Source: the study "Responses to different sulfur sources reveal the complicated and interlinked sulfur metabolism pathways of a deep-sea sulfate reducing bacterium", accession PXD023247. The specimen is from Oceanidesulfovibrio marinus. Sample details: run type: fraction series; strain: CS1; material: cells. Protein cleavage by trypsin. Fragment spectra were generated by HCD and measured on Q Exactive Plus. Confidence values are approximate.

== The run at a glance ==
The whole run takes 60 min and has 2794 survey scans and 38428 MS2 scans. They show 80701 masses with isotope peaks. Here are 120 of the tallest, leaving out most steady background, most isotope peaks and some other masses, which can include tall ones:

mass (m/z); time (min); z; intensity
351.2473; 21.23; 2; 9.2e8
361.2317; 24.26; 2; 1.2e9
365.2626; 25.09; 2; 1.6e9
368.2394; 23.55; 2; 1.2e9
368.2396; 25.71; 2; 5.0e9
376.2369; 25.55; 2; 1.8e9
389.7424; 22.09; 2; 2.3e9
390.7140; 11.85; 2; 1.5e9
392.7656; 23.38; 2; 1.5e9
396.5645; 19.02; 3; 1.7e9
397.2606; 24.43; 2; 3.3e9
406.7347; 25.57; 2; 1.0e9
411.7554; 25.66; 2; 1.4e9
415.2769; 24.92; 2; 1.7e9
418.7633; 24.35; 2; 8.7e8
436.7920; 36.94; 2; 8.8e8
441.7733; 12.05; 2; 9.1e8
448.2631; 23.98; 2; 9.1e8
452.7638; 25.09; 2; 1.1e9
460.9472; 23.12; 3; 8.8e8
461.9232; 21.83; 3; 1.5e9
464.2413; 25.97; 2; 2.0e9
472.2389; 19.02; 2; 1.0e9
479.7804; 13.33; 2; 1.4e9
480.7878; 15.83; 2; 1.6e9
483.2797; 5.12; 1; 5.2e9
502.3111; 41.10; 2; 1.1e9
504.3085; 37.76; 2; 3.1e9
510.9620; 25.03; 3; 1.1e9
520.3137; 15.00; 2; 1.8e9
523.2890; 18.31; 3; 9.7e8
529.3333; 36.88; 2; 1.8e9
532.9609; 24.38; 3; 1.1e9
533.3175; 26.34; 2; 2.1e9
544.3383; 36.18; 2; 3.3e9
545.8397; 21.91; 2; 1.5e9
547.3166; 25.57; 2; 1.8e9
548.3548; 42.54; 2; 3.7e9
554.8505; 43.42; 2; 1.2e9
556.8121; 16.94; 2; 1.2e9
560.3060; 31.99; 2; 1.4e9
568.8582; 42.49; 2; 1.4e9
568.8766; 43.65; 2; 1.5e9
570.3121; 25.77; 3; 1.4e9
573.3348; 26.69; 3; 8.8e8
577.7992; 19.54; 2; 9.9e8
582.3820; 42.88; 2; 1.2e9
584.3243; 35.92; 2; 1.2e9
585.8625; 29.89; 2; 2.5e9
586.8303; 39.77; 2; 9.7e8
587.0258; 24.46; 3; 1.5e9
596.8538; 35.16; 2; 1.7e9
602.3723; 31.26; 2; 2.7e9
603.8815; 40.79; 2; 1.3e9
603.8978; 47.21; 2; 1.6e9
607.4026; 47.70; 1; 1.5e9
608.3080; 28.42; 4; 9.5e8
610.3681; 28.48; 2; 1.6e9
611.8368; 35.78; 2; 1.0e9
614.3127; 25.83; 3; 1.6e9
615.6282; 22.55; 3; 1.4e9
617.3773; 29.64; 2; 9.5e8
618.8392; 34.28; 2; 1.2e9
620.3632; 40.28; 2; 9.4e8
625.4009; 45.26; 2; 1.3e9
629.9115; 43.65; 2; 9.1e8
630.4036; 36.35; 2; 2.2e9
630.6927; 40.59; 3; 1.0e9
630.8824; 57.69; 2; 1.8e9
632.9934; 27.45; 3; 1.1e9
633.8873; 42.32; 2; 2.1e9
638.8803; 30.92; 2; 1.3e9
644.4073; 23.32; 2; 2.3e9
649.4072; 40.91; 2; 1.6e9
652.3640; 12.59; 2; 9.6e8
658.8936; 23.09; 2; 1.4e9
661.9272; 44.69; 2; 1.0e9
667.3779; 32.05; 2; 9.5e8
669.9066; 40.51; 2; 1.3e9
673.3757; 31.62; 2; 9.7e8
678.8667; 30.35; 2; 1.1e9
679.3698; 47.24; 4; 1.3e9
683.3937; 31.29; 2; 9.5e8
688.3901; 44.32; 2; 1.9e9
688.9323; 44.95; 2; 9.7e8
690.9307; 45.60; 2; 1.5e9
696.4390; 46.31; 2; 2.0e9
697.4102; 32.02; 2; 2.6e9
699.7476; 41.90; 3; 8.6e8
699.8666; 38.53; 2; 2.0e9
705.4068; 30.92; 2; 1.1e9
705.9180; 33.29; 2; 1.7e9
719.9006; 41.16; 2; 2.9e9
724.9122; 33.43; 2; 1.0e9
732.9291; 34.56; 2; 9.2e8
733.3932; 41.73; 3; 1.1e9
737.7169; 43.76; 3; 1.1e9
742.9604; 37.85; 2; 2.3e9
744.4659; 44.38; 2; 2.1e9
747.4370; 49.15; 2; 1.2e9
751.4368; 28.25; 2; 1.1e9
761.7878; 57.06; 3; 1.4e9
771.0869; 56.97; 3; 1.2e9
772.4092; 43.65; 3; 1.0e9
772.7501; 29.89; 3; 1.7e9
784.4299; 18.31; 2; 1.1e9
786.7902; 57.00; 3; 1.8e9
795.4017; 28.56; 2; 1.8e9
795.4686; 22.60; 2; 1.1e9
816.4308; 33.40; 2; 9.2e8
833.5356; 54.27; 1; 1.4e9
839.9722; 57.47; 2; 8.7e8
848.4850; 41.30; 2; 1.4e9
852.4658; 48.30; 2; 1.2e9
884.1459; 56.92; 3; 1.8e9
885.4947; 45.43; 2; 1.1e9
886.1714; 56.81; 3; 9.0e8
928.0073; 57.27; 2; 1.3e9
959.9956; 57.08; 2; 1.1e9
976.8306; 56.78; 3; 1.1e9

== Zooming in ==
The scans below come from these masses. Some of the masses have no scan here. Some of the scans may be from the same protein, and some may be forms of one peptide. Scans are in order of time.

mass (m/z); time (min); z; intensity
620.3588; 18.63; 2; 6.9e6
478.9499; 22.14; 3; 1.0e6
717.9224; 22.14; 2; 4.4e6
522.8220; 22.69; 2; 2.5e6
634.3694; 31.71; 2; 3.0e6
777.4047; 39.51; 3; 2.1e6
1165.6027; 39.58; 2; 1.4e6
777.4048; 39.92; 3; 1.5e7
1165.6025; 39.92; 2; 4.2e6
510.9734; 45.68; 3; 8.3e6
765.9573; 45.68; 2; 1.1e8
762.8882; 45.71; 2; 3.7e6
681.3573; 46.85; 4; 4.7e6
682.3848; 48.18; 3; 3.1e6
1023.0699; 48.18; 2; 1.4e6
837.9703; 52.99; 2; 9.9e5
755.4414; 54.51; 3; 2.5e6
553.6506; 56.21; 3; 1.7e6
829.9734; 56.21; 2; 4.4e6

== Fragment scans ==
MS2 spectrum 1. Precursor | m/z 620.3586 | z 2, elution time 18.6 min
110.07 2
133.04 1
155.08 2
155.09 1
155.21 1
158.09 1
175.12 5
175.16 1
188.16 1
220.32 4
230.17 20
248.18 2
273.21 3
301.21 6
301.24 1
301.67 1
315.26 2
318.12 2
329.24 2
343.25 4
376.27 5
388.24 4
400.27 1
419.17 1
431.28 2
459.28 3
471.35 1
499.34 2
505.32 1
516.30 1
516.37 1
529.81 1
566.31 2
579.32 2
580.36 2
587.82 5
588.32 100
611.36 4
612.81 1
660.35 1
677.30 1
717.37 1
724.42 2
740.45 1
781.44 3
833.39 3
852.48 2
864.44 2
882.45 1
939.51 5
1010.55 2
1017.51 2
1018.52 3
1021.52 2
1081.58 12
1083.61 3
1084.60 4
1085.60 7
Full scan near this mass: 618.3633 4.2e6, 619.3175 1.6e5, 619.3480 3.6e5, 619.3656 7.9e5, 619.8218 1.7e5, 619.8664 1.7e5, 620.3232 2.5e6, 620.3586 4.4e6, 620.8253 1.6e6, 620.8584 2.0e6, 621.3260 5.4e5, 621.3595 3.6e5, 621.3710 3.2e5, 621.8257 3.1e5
What each peak is:
| m/z | ion |
|---|---|
| 230.17 | cleaved tag |
| 301.21 | b1 |
| 376.27 | y1 |
| 939.51 | y8 |
| 388.24 | b2 |
| 781.44 | y6 |
| 273.21 | a1 |
| 459.28 | b3 |
| 852.48 | y7 |
| 580.36 | y3 |
| 431.28 | a3 |
| 724.42 | y5 |
| 864.44 | b8 |
| 717.37 | b7 |
| 516.30 | b4 |
| 660.35 | b6 |
Proposed peptide: (tmt)-ASAGGSGFK(tmt) 99%

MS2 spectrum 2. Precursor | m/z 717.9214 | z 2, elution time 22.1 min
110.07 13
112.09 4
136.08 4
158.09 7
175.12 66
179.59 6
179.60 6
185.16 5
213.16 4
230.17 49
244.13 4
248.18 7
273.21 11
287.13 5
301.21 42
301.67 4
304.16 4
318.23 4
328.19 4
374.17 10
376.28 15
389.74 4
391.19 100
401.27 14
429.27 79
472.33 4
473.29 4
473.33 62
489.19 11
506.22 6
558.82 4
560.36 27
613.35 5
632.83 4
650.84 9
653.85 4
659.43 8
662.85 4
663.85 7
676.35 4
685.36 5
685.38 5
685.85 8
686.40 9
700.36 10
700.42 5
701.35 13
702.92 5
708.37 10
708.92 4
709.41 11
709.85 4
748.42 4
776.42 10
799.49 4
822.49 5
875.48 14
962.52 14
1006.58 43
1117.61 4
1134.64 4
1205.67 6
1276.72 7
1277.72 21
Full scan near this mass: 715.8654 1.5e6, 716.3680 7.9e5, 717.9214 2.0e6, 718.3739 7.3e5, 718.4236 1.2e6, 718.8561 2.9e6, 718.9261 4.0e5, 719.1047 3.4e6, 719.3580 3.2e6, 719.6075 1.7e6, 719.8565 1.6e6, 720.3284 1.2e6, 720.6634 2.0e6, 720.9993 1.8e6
What each peak is:
| m/z | ion |
|---|---|
| 429.27 | b2 |
| 473.33 | y2 |
| 230.17 | cleaved tag |
| 1006.58 | y7 |
| 301.21 | b1 |
| 560.36 | y3 |
| 376.28 | y1 |
| 962.52 | b7 |
| 401.27 | a2 |
| 875.48 | b6 |
| 709.41 | prec-NH3++ |
| 273.21 | a1 |
| 776.42 | b5 |
| 659.43 | y4 |
| 822.49 | y5 |
| 613.35 | b4 |
| 1117.61 | y8-NH3 |
| 136.08 | imm. Y |
| 1134.64 | y8 |
| 748.42 | a5 |
| 708.92 | prec-H2O++ |
| 558.82 | y8-H2O++ |
Proposed peptide: (tmt)-AQPSYVSPK(tmt) 99%

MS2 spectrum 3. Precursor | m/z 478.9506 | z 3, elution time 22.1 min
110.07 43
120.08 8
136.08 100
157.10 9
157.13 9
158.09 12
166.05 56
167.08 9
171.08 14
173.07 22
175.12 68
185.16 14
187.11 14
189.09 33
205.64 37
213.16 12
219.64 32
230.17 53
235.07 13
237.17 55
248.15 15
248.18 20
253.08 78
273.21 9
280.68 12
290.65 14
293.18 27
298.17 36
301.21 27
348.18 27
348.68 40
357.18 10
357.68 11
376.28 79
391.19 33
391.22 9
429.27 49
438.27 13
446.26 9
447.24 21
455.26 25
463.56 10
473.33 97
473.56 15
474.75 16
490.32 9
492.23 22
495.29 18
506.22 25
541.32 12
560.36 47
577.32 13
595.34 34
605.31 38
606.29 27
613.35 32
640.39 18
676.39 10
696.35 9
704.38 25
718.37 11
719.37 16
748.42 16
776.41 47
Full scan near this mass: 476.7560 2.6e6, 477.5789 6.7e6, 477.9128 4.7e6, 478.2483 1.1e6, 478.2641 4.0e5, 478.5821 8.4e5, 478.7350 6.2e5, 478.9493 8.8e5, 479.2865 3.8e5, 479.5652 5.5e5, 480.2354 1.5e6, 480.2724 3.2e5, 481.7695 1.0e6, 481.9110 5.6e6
Same neutral mass as scan 2, at another charge and at about the same time. The peaks in common include scan 2's b1, b2, b4, b5, y1, y2 and y3.
What each peak is:
| m/z | ion |
|---|---|
| 136.08 | imm. Y |
| 473.33 | y2 |
| 376.28 | y1 |
| 237.17 | y2++ |
| 230.17 | cleaved tag |
| 429.27 | b2 |
| 560.36 | y3 |
| 776.41 | b5 |
| 595.34 | b4-H2O |
| 613.35 | b4 |
| 301.21 | b1 |
| 455.26 | y6++ |
| 748.42 | a5 |
| 280.68 | y3++ |
| 446.26 | y6-H2O++ |
| 273.21 | a1 |
Proposed peptide: (tmt)-AQPSYVSPK(tmt) 99%

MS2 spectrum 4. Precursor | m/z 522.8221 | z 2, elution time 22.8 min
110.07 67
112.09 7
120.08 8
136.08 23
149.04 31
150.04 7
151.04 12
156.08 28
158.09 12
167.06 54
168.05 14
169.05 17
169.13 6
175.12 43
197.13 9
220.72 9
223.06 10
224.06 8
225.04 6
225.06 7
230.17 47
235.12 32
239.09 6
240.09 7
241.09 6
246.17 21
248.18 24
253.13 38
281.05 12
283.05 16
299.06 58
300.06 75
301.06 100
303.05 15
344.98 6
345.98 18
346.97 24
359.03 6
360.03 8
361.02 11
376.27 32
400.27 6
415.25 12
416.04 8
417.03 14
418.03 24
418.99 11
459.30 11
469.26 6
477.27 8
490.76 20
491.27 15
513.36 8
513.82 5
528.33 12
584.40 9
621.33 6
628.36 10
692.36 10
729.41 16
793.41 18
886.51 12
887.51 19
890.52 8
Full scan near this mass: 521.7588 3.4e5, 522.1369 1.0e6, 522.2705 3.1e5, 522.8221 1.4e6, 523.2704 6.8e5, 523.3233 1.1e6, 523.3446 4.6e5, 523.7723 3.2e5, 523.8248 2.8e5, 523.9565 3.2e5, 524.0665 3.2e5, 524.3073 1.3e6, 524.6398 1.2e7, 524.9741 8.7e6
What each peak is:
| m/z | ion |
|---|---|
| 230.17 | cleaved tag |
| 175.12 | y1 |
| 158.09 | y1-NH3 |
| 584.40 | b4 |
| 513.36 | b3 |
| 112.09 | imm. R-NH3 |
| 400.27 | b2 |
| 513.82 | prec-H2O++ |
Proposed peptide: (tmt)-GLLATNAR 90%

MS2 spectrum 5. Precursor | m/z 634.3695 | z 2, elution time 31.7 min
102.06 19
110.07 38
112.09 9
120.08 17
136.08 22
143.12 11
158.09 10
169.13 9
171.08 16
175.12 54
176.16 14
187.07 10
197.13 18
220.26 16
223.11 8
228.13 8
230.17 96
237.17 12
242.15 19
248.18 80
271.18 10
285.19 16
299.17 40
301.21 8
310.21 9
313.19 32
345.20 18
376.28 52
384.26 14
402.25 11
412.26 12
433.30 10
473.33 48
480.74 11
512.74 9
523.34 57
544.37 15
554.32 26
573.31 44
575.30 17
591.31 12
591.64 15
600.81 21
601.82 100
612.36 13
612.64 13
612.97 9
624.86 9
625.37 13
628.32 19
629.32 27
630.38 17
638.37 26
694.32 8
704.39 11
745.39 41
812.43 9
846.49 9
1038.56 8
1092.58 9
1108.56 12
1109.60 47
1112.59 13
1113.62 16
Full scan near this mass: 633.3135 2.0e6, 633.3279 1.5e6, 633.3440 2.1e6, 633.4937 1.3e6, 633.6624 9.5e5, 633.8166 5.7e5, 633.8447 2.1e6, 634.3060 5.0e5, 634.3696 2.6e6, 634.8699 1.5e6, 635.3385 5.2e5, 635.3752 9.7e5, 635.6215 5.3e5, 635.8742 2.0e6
What each peak is:
| m/z | ion |
|---|---|
| 230.17 | cleaved tag |
| 523.34 | y2 |
| 376.28 | y1 |
| 745.39 | b5 |
| 638.37 | y3 |
| 120.08 | imm. F |
| 612.36 | b4-H2O |
Proposed peptide: (tmt)-LATDDFK(tmt) 90%

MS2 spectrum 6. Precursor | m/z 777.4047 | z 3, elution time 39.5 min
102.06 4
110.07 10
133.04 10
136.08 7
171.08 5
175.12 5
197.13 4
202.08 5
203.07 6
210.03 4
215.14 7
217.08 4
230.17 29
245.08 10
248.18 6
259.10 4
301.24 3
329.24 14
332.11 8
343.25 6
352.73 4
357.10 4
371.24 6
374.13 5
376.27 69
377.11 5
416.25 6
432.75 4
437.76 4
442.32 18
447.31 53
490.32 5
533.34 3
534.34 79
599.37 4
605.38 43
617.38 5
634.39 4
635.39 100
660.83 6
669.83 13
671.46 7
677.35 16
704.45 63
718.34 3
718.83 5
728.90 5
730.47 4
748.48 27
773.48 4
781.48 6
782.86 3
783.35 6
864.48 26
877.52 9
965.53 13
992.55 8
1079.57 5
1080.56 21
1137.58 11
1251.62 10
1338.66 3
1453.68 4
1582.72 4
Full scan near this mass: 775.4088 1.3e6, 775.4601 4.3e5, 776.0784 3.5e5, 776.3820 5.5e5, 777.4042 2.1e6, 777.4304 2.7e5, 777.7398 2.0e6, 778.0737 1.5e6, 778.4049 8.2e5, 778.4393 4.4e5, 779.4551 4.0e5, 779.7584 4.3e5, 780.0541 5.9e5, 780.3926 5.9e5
What each peak is:
| m/z | ion |
|---|---|
| 635.39 | y4 |
| 534.34 | y3 |
| 376.27 | y1 |
| 704.45 | b4 |
| 447.31 | y2 |
| 605.38 | b3 |
| 230.17 | cleaved tag |
| 748.48 | y5 |
| 864.48 | b5 |
| 1080.56 | b7 |
| 442.32 | b2 |
| 329.24 | b1 |
| 965.53 | b6 |
| 1137.58 | b8 |
| 133.04 | imm. C(cam) |
| 1251.62 | b9 |
| 245.08 | internal DE |
| 877.52 | y6 |
| 332.11 | internal SDE |
| 992.55 | y7 |
| 215.14 | internal LT |
| 136.08 | imm. Y |
| 203.07 | internal SD |
| 1079.57 | y8 |
| 202.08 | internal NS |
| 377.11 | internal C(cam)TN(deam) |
| 374.13 | internal N(deam)GNS |
| 617.38 | y4-H2O |
| 197.13 | internal LT-H2O |
| 1582.72 | b12 |
| 217.08 | internal TN(deam) |
| 730.47 | y5-H2O |
| 1453.68 | b11 |
| 102.06 | imm. E |
| 259.10 | internal GNS |
| 1338.66 | b10 |
| 301.24 | a1 |
Proposed peptide: (tmt)-VLYVC(cam)TN(deam)GNSDELTSAK(tmt) 99%

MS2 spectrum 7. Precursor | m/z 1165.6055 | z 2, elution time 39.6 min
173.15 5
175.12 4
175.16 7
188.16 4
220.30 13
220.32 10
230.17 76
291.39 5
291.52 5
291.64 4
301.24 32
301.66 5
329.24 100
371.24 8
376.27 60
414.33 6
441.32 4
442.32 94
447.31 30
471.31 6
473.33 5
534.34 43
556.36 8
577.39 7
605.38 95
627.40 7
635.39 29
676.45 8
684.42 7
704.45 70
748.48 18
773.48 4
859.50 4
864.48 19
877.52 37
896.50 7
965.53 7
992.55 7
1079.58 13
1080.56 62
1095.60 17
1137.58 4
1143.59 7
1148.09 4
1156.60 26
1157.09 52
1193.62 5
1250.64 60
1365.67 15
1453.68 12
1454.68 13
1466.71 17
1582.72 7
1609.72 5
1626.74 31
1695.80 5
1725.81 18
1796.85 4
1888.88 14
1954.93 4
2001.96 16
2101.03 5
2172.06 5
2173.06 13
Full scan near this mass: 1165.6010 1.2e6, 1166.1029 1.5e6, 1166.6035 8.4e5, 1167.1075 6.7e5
Same neutral mass as scan 6, at another charge and at about the same time. Shared peaks include scan 6's y1, y2, y3, y4, y5, y6, y7 and y8.
What each peak is:
| m/z | ion |
|---|---|
| 329.24 | b1 |
| 605.38 | b3 |
| 442.32 | b2 |
| 230.17 | cleaved tag |
| 704.45 | b4 |
| 1080.56 | b7 |
| 376.27 | y1 |
| 1250.64 | y10 |
| 1157.09 | prec-NH3++ |
| 534.34 | y3 |
| 877.52 | y6 |
| 301.24 | a1 |
| 1626.74 | y13 |
| 447.31 | y2 |
| 635.39 | y4 |
| 1156.60 | prec-H2O++ |
| 864.48 | b5 |
| 1725.81 | y14 |
| 748.48 | y5 |
| 1466.71 | y12 |
| 2001.96 | y16 |
| 1365.67 | y11 |
| 1888.88 | y15 |
| 1454.68 | b11 13C |
| 1079.58 | y8 |
| 1453.68 | b11 |
| 676.45 | a4 |
| 992.55 | y7 |
| 577.39 | a3 |
| 965.53 | b6 |
| 1582.72 | b12 |
| 414.33 | a2 |
| 1193.62 | y9 |
| 1695.80 | b13 |
| 1609.72 | y13-NH3 |
| 1796.85 | b14 |
| 859.50 | y6-H2O |
| 1954.93 | b16 |
| 1137.58 | b8 |
Proposed peptide: (tmt)-VLYVC(cam)TN(deam)GNSDELTSAK(tmt) 99%

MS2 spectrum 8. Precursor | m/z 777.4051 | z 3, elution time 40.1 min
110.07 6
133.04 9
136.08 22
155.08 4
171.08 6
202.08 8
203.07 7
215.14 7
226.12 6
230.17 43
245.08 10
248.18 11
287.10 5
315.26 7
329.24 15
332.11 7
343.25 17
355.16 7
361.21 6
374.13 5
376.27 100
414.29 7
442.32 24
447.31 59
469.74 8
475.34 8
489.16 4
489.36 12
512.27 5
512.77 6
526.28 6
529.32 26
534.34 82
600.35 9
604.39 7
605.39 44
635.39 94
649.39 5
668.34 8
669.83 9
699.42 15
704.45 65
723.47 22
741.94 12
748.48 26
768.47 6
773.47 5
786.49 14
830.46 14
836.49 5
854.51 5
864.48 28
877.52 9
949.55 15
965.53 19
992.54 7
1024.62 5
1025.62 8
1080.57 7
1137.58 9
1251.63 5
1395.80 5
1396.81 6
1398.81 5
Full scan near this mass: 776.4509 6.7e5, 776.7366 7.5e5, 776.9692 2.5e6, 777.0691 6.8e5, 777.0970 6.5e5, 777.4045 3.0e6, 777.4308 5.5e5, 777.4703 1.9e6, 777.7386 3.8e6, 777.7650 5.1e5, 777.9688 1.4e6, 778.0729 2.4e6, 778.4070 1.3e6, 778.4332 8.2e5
Same precursor as scan 6. The peaks in common include that scan's b9, y1, y2, y3, y4, y5, y6 and y7.
What each peak is:
| m/z | ion |
|---|---|
| 376.27 | y1 |
| 635.39 | y4 |
| 534.34 | y3 |
| 704.45 | b4 |
| 447.31 | y2 |
| 605.39 | b3 |
| 230.17 | cleaved tag |
| 864.48 | b5 |
| 748.48 | y5 |
| 442.32 | b2 |
| 136.08 | imm. Y |
| 965.53 | b6 |
| 329.24 | b1 |
| 245.08 | internal DE |
| 133.04 | imm. C(cam) |
| 1137.58 | b8 |
| 877.52 | y6 |
| 202.08 | internal NS |
| 992.54 | y7 |
| 215.14 | internal LT |
| 1080.57 | b7 |
| 332.11 | internal SDE |
| 203.07 | internal SD |
| 836.49 | a5 |
| 1251.63 | b9 |
| 287.10 | internal N(deam)GN |
| 374.13 | internal N(deam)GNS |
Proposed peptide: (tmt)-VLYVC(cam)TN(deam)GNSDELTSAK(tmt) 98%

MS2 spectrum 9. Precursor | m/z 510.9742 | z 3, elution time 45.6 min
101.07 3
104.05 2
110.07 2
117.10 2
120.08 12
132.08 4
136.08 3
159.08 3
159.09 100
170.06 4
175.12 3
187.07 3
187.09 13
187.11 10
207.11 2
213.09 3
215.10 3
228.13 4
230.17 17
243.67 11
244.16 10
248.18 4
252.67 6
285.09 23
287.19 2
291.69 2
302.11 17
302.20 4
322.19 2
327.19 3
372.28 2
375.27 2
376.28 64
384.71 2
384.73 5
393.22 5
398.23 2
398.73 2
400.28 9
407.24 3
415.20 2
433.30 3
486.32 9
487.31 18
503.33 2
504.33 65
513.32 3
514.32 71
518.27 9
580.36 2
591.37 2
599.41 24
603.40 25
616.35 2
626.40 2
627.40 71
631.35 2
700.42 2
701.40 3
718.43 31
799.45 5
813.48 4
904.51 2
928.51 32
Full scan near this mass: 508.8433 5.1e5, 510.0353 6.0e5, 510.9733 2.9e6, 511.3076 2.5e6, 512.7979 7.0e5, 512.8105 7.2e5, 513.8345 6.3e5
What each peak is:
| m/z | ion |
|---|---|
| 159.09 | imm. W |
| 627.40 | b4 |
| 514.32 | b3 |
| 504.33 | y2 |
| 376.28 | y1 |
| 928.51 | b6 |
| 718.43 | y4 |
| 603.40 | y3 |
| 599.41 | a4 |
| 487.31 | y2-NH3 |
| 302.11 | internal WD |
| 230.17 | cleaved tag |
| 187.11 | internal DV-CO |
| 244.16 | y2-NH3++ |
| 400.28 | b2 |
| 486.32 | a3 |
| 252.67 | y2++ |
| 228.13 | internal LN |
| 302.20 | y3++ |
| 813.48 | b5 |
| 101.07 | imm. Q |
| 215.10 | internal DV |
| 701.40 | y4-NH3 |
| 904.51 | y5 |
| 287.19 | b1 |
| 372.28 | a2 |
| 415.20 | internal IWD |
| 700.42 | y4-H2O |
Proposed peptide: (tmt)-GLNIWDVQK(tmt) 99%

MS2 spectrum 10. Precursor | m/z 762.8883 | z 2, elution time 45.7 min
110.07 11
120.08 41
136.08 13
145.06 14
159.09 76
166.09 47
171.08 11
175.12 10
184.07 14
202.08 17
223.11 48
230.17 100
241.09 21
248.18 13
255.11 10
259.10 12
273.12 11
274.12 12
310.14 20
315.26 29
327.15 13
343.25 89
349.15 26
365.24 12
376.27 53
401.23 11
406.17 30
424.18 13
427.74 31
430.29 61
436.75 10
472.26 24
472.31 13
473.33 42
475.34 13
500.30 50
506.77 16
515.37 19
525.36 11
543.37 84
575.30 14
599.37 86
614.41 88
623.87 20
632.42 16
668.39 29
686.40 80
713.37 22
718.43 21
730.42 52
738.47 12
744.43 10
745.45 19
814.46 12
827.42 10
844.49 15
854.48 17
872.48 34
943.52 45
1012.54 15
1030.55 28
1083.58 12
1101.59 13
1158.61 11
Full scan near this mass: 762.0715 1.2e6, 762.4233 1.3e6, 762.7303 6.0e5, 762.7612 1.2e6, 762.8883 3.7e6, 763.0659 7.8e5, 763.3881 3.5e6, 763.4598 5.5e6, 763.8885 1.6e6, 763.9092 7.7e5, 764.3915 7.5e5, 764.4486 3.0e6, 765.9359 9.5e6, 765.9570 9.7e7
What each peak is:
| m/z | ion |
|---|---|
| 230.17 | cleaved tag |
| 599.37 | b4 |
| 686.40 | b5 |
| 159.09 | imm. W |
| 500.30 | b3 |
| 223.11 | y2 |
| 166.09 | y1 |
| 943.52 | b7 |
| 120.08 | imm. F |
| 872.48 | b6 |
| 406.17 | y5-H2O |
| 668.39 | b5-H2O |
| 1030.55 | b8 |
| 349.15 | y4-H2O |
| 310.14 | y3 |
| 854.48 | b6-H2O |
| 202.08 | internal GGS |
| 844.49 | a6 |
| 1012.54 | b8-H2O |
| 145.06 | internal GS |
| 184.07 | internal GGS-H2O |
| 424.18 | y5 |
| 472.31 | a3 |
| 1101.59 | b9 |
| 274.12 | internal SW |
| 1083.58 | b9-H2O |
| 259.10 | internal GGSG |
| 1158.61 | b10 |
| 273.12 | internal SAGG |
| 401.23 | b2 |
Proposed peptide: (tmt)-GNVVSWASAGGSGF 99%

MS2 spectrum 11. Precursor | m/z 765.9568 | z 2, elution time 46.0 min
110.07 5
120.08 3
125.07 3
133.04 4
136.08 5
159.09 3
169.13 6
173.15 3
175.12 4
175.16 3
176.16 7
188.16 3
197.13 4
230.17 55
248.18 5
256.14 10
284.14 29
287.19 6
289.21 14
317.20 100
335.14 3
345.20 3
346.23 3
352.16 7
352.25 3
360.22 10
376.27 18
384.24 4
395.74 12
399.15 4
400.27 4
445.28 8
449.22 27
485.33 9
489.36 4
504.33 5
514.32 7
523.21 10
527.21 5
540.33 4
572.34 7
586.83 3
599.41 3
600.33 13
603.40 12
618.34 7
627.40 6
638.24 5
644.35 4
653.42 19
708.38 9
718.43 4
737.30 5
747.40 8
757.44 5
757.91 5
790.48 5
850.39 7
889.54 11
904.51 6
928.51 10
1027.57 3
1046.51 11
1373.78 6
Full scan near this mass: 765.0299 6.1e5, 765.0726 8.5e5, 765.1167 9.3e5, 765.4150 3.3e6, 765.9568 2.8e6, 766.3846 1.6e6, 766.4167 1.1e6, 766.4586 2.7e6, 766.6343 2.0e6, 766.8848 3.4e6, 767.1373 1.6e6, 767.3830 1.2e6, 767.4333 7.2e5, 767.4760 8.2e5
The same neutral mass as scan 9, in a different charge state and at about the same time. The peaks in common include scan 9's b3, b4, b6, y1, y2, y3, y4 and y5.
What each peak is:
| m/z | ion |
|---|---|
| 230.17 | cleaved tag |
| 376.27 | y1 |
| 603.40 | y3 |
| 928.51 | b6 |
| 514.32 | b3 |
| 627.40 | b4 |
| 904.51 | y5 |
| 287.19 | b1 |
| 757.44 | prec-NH3++ |
| 504.33 | y2 |
| 400.27 | b2 |
| 718.43 | y4 |
| 159.09 | imm. W |
| 1027.57 | b7 |
| 599.41 | a4 |
Proposed peptide: (tmt)-GLNIWDVQK(tmt) 99%

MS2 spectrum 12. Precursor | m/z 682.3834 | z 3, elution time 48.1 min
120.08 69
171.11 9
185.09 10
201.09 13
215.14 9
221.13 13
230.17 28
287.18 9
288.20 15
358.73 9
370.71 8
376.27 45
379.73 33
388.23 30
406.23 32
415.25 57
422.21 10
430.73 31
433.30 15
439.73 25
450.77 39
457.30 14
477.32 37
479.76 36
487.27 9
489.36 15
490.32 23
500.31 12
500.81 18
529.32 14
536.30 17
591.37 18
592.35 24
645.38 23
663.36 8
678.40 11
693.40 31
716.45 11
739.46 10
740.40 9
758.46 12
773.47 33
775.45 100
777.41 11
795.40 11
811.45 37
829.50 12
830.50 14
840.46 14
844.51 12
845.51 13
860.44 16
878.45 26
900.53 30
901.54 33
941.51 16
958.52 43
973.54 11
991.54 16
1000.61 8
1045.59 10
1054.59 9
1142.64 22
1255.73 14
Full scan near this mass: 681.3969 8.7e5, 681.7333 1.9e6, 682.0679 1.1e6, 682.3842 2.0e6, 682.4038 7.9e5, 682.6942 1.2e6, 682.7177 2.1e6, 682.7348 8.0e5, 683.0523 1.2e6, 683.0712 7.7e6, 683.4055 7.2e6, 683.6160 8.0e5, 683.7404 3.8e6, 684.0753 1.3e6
What each peak is:
| m/z | ion |
|---|---|
| 120.08 | imm. F |
| 376.27 | y1 |
| 477.32 | y2 |
| 693.40 | y4 |
| 230.17 | cleaved tag |
| 878.45 | b6 |
| 592.35 | y3 |
| 991.54 | b7 |
| 941.51 | y6 |
| 860.44 | b6-H2O |
| 840.46 | y5 |
| 777.41 | b5 |
| 1054.59 | y7 |
| 663.36 | b4 |
Proposed peptide: (tmt)-ATFNNTIITFTDTK(tmt) 99%

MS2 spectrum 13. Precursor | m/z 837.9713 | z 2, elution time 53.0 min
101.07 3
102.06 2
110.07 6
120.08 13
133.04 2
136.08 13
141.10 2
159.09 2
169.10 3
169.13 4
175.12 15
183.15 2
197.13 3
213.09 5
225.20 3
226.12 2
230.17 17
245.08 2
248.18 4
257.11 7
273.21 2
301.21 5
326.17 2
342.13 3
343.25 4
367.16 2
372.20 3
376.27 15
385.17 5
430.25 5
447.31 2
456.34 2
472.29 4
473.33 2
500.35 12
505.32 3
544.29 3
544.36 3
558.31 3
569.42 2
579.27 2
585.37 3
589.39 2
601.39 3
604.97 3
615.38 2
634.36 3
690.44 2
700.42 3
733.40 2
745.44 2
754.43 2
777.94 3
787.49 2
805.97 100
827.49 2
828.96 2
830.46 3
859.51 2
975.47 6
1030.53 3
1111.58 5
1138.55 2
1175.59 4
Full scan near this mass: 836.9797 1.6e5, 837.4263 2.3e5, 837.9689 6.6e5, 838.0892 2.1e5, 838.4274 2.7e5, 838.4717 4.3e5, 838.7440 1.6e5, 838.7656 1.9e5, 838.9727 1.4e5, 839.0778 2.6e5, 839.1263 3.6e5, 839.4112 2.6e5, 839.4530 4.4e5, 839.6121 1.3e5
What each peak is:
| m/z | ion |
|---|---|
| 805.97 | prec-CH4SO++ |
| 230.17 | cleaved tag |
| 175.12 | y1 |
| 500.35 | y4 |
| 430.25 | b2 |
| 301.21 | b1 |
| 1111.58 | b9-CH4SO |
| 1175.59 | b9 |
| 558.31 | b4 |
| 828.96 | prec-H2O++ |
| 615.38 | y5 |
| 102.06 | imm. E |
| 754.43 | b6-CH4SO |
| 273.21 | a1 |
Proposed peptide: (tmt)-AEGAM(ox)ILEDIIVR 90%

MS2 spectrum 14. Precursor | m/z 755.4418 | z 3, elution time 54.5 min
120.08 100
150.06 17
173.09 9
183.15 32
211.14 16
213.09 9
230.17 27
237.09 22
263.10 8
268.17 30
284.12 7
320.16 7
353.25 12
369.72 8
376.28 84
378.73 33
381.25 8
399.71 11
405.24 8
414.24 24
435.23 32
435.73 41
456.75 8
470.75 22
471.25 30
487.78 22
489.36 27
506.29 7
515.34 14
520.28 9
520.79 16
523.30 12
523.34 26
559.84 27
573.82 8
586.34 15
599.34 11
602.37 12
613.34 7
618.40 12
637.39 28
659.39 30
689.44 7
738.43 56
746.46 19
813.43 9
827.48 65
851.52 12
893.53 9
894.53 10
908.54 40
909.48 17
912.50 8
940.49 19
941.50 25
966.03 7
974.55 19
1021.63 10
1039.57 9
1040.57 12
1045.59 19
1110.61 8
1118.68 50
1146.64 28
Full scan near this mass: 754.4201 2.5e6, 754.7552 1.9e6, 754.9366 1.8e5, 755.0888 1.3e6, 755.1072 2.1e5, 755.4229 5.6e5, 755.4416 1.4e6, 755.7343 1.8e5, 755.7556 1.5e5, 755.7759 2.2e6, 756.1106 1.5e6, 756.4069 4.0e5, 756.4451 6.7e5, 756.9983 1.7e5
What each peak is:
| m/z | ion |
|---|---|
| 120.08 | imm. F |
| 376.28 | y1 |
| 827.48 | b7 |
| 738.43 | y4 |
| 1118.68 | y8 |
| 908.54 | y6 |
| 183.15 | internal PI-CO |
| 268.17 | internal PIG |
| 659.39 | b5 |
| 1146.64 | b10 |
| 637.39 | y3 |
| 559.84 | y8++ |
| 230.17 | cleaved tag |
| 523.34 | y2 |
| 1045.59 | b9 |
| 974.55 | b8 |
| 211.14 | internal PI |
| 515.34 | b3 |
| 851.52 | y5 |
| 602.37 | b4 |
| 1021.63 | y7 |
| 173.09 | internal AT |
| 381.25 | internal PIGI |
| 369.72 | y4++ |
| 320.16 | internal FAT |
Proposed peptide: (tmt)-ATLSGPAFATPIGITNFK(tmt) 99%
Likely interfering peptide: (tmt)-ELNPDAAVISEFGAELK(tmt) (3+, m/z 754.42): y2 489.36, b3 586.34, y3 618.40, y4 689.44, y5 746.46, y6 893.53, b7 940.49, b8 1039.57

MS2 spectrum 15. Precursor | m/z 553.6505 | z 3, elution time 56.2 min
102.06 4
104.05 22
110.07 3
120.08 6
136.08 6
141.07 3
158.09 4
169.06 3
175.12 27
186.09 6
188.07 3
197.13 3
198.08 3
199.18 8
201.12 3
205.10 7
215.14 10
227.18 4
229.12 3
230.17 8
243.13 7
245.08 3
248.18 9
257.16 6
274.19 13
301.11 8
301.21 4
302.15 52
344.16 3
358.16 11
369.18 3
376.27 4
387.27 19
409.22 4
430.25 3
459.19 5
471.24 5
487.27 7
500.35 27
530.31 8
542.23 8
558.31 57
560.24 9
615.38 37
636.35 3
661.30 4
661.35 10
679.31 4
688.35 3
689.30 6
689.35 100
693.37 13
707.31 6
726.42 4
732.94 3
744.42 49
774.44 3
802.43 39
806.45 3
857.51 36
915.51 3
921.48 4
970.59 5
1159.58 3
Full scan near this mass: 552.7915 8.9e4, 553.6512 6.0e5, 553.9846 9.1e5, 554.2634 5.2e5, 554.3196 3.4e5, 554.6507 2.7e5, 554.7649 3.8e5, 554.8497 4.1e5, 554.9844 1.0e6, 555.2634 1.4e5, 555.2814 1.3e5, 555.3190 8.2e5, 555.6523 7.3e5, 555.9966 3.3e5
Compared with scan 13, the neutral mass is about 16.00 Da lighter. Recurring here: that scan's b1, b2, b4, y1, y4 and y5. Shifted by that mass: scan 13's b9 to 1159.58.
What each peak is:
| m/z | ion |
|---|---|
| 689.35 | b5 |
| 558.31 | b4 |
| 744.42 | y6 |
| 802.43 | b6 |
| 615.38 | y5 |
| 857.51 | y7 |
| 175.12 | y1 |
| 500.35 | y4 |
| 104.05 | imm. M |
| 387.27 | y3 |
| 274.19 | y2 |
| 358.16 | internal LED |
| 661.35 | a5 |
| 215.14 | internal LE-CO |
| 199.18 | internal IL-CO |
| 530.31 | a4 |
| 230.17 | cleaved tag |
| 243.13 | internal LE |
| 487.27 | b3 |
| 257.16 | y2-NH3 |
| 970.59 | y8 |
| 471.24 | internal ILED |
| 227.18 | internal IL |
| 158.09 | y1-NH3 |
| 726.42 | y6-H2O |
| 102.06 | imm. E |
| 301.21 | b1 |
| 430.25 | b2 |
| 201.12 | internal DI-CO |
| 774.44 | a6 |
| 915.51 | b7 |
| 229.12 | internal DI |
| 245.08 | internal ED |
| 1159.58 | b9 |
Proposed peptide: (tmt)-AEGAMILEDIIVR 99%

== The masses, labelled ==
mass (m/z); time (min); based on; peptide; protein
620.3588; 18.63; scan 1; (tmt)-ASAGGSGFK(tmt); rpsK
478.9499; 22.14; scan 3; (tmt)-AQPSYVSPK(tmt); Leucine-binding protein domain-containing protein (A0A6P1ZKE0)
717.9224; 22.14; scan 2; (tmt)-AQPSYVSPK(tmt); Leucine-binding protein domain-containing protein (A0A6P1ZKE0)
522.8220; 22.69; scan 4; (tmt)-GLLATNAR; SLH domain-containing protein (A0A6P1ZGI0)
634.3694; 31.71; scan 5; (tmt)-LATDDFK(tmt); -
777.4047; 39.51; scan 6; (tmt)-VLYVC(cam)TN(deam)GNSDELTSAK(tmt); Leucine-binding protein domain-containing protein (A0A6P1ZKE0)
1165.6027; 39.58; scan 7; (tmt)-VLYVC(cam)TN(deam)GNSDELTSAK(tmt); Leucine-binding protein domain-containing protein (A0A6P1ZKE0)
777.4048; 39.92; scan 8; (tmt)-VLYVC(cam)TN(deam)GNSDELTSAK(tmt); Leucine-binding protein domain-containing protein (A0A6P1ZKE0)
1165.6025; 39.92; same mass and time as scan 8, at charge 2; (tmt)-VLYVC(cam)TN(deam)GNSDELTSAK(tmt); Leucine-binding protein domain-containing protein (A0A6P1ZKE0)
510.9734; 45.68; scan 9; (tmt)-GLNIWDVQK(tmt); Leucine-binding protein domain-containing protein (A0A6P1ZKE0)
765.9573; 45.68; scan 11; (tmt)-GLNIWDVQK(tmt); Leucine-binding protein domain-containing protein (A0A6P1ZKE0)
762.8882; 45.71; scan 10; (tmt)-GNVVSWASAGGSGF; rpsK
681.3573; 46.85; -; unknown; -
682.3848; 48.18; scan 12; (tmt)-ATFNNTIITFTDTK(tmt); rpsK
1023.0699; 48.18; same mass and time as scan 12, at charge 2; (tmt)-ATFNNTIITFTDTK(tmt); rpsK
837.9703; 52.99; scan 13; (tmt)-AEGAM(ox)ILEDIIVR; SLH domain-containing protein (A0A6P1ZGI0)
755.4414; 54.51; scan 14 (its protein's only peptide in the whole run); (tmt)-ATLSGPAFATPIGITNFK(tmt); Uncharacterized protein (A0ABX6NJN4) (rests on one peptide)
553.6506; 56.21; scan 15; (tmt)-AEGAMILEDIIVR; SLH domain-containing protein (A0A6P1ZGI0)
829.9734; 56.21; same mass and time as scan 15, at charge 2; (tmt)-AEGAMILEDIIVR; SLH domain-containing protein (A0A6P1ZGI0)

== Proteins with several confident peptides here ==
- Scans 1, 10 and 12: 3 peptides of Small ribosomal subunit protein uS11 (rpsK, A0A6P1ZCP9). These scans cover residues 25-53 of its 129 residues.
- Scans 2, 3, 6, 7, 8, 9 and 11: 3 peptides of Leucine-binding protein domain-containing protein (DQK91_05260, A0A6P1ZKE0). These scans cover residues 146-162, 374-382 and 401-409 of its 433 residues.
- Scans 4, 13 and 15: 2 peptides of SLH domain-containing protein (DQK91_11995, A0A6P1ZGI0). These scans cover residues 306-318 and 356-363 of its 392 residues.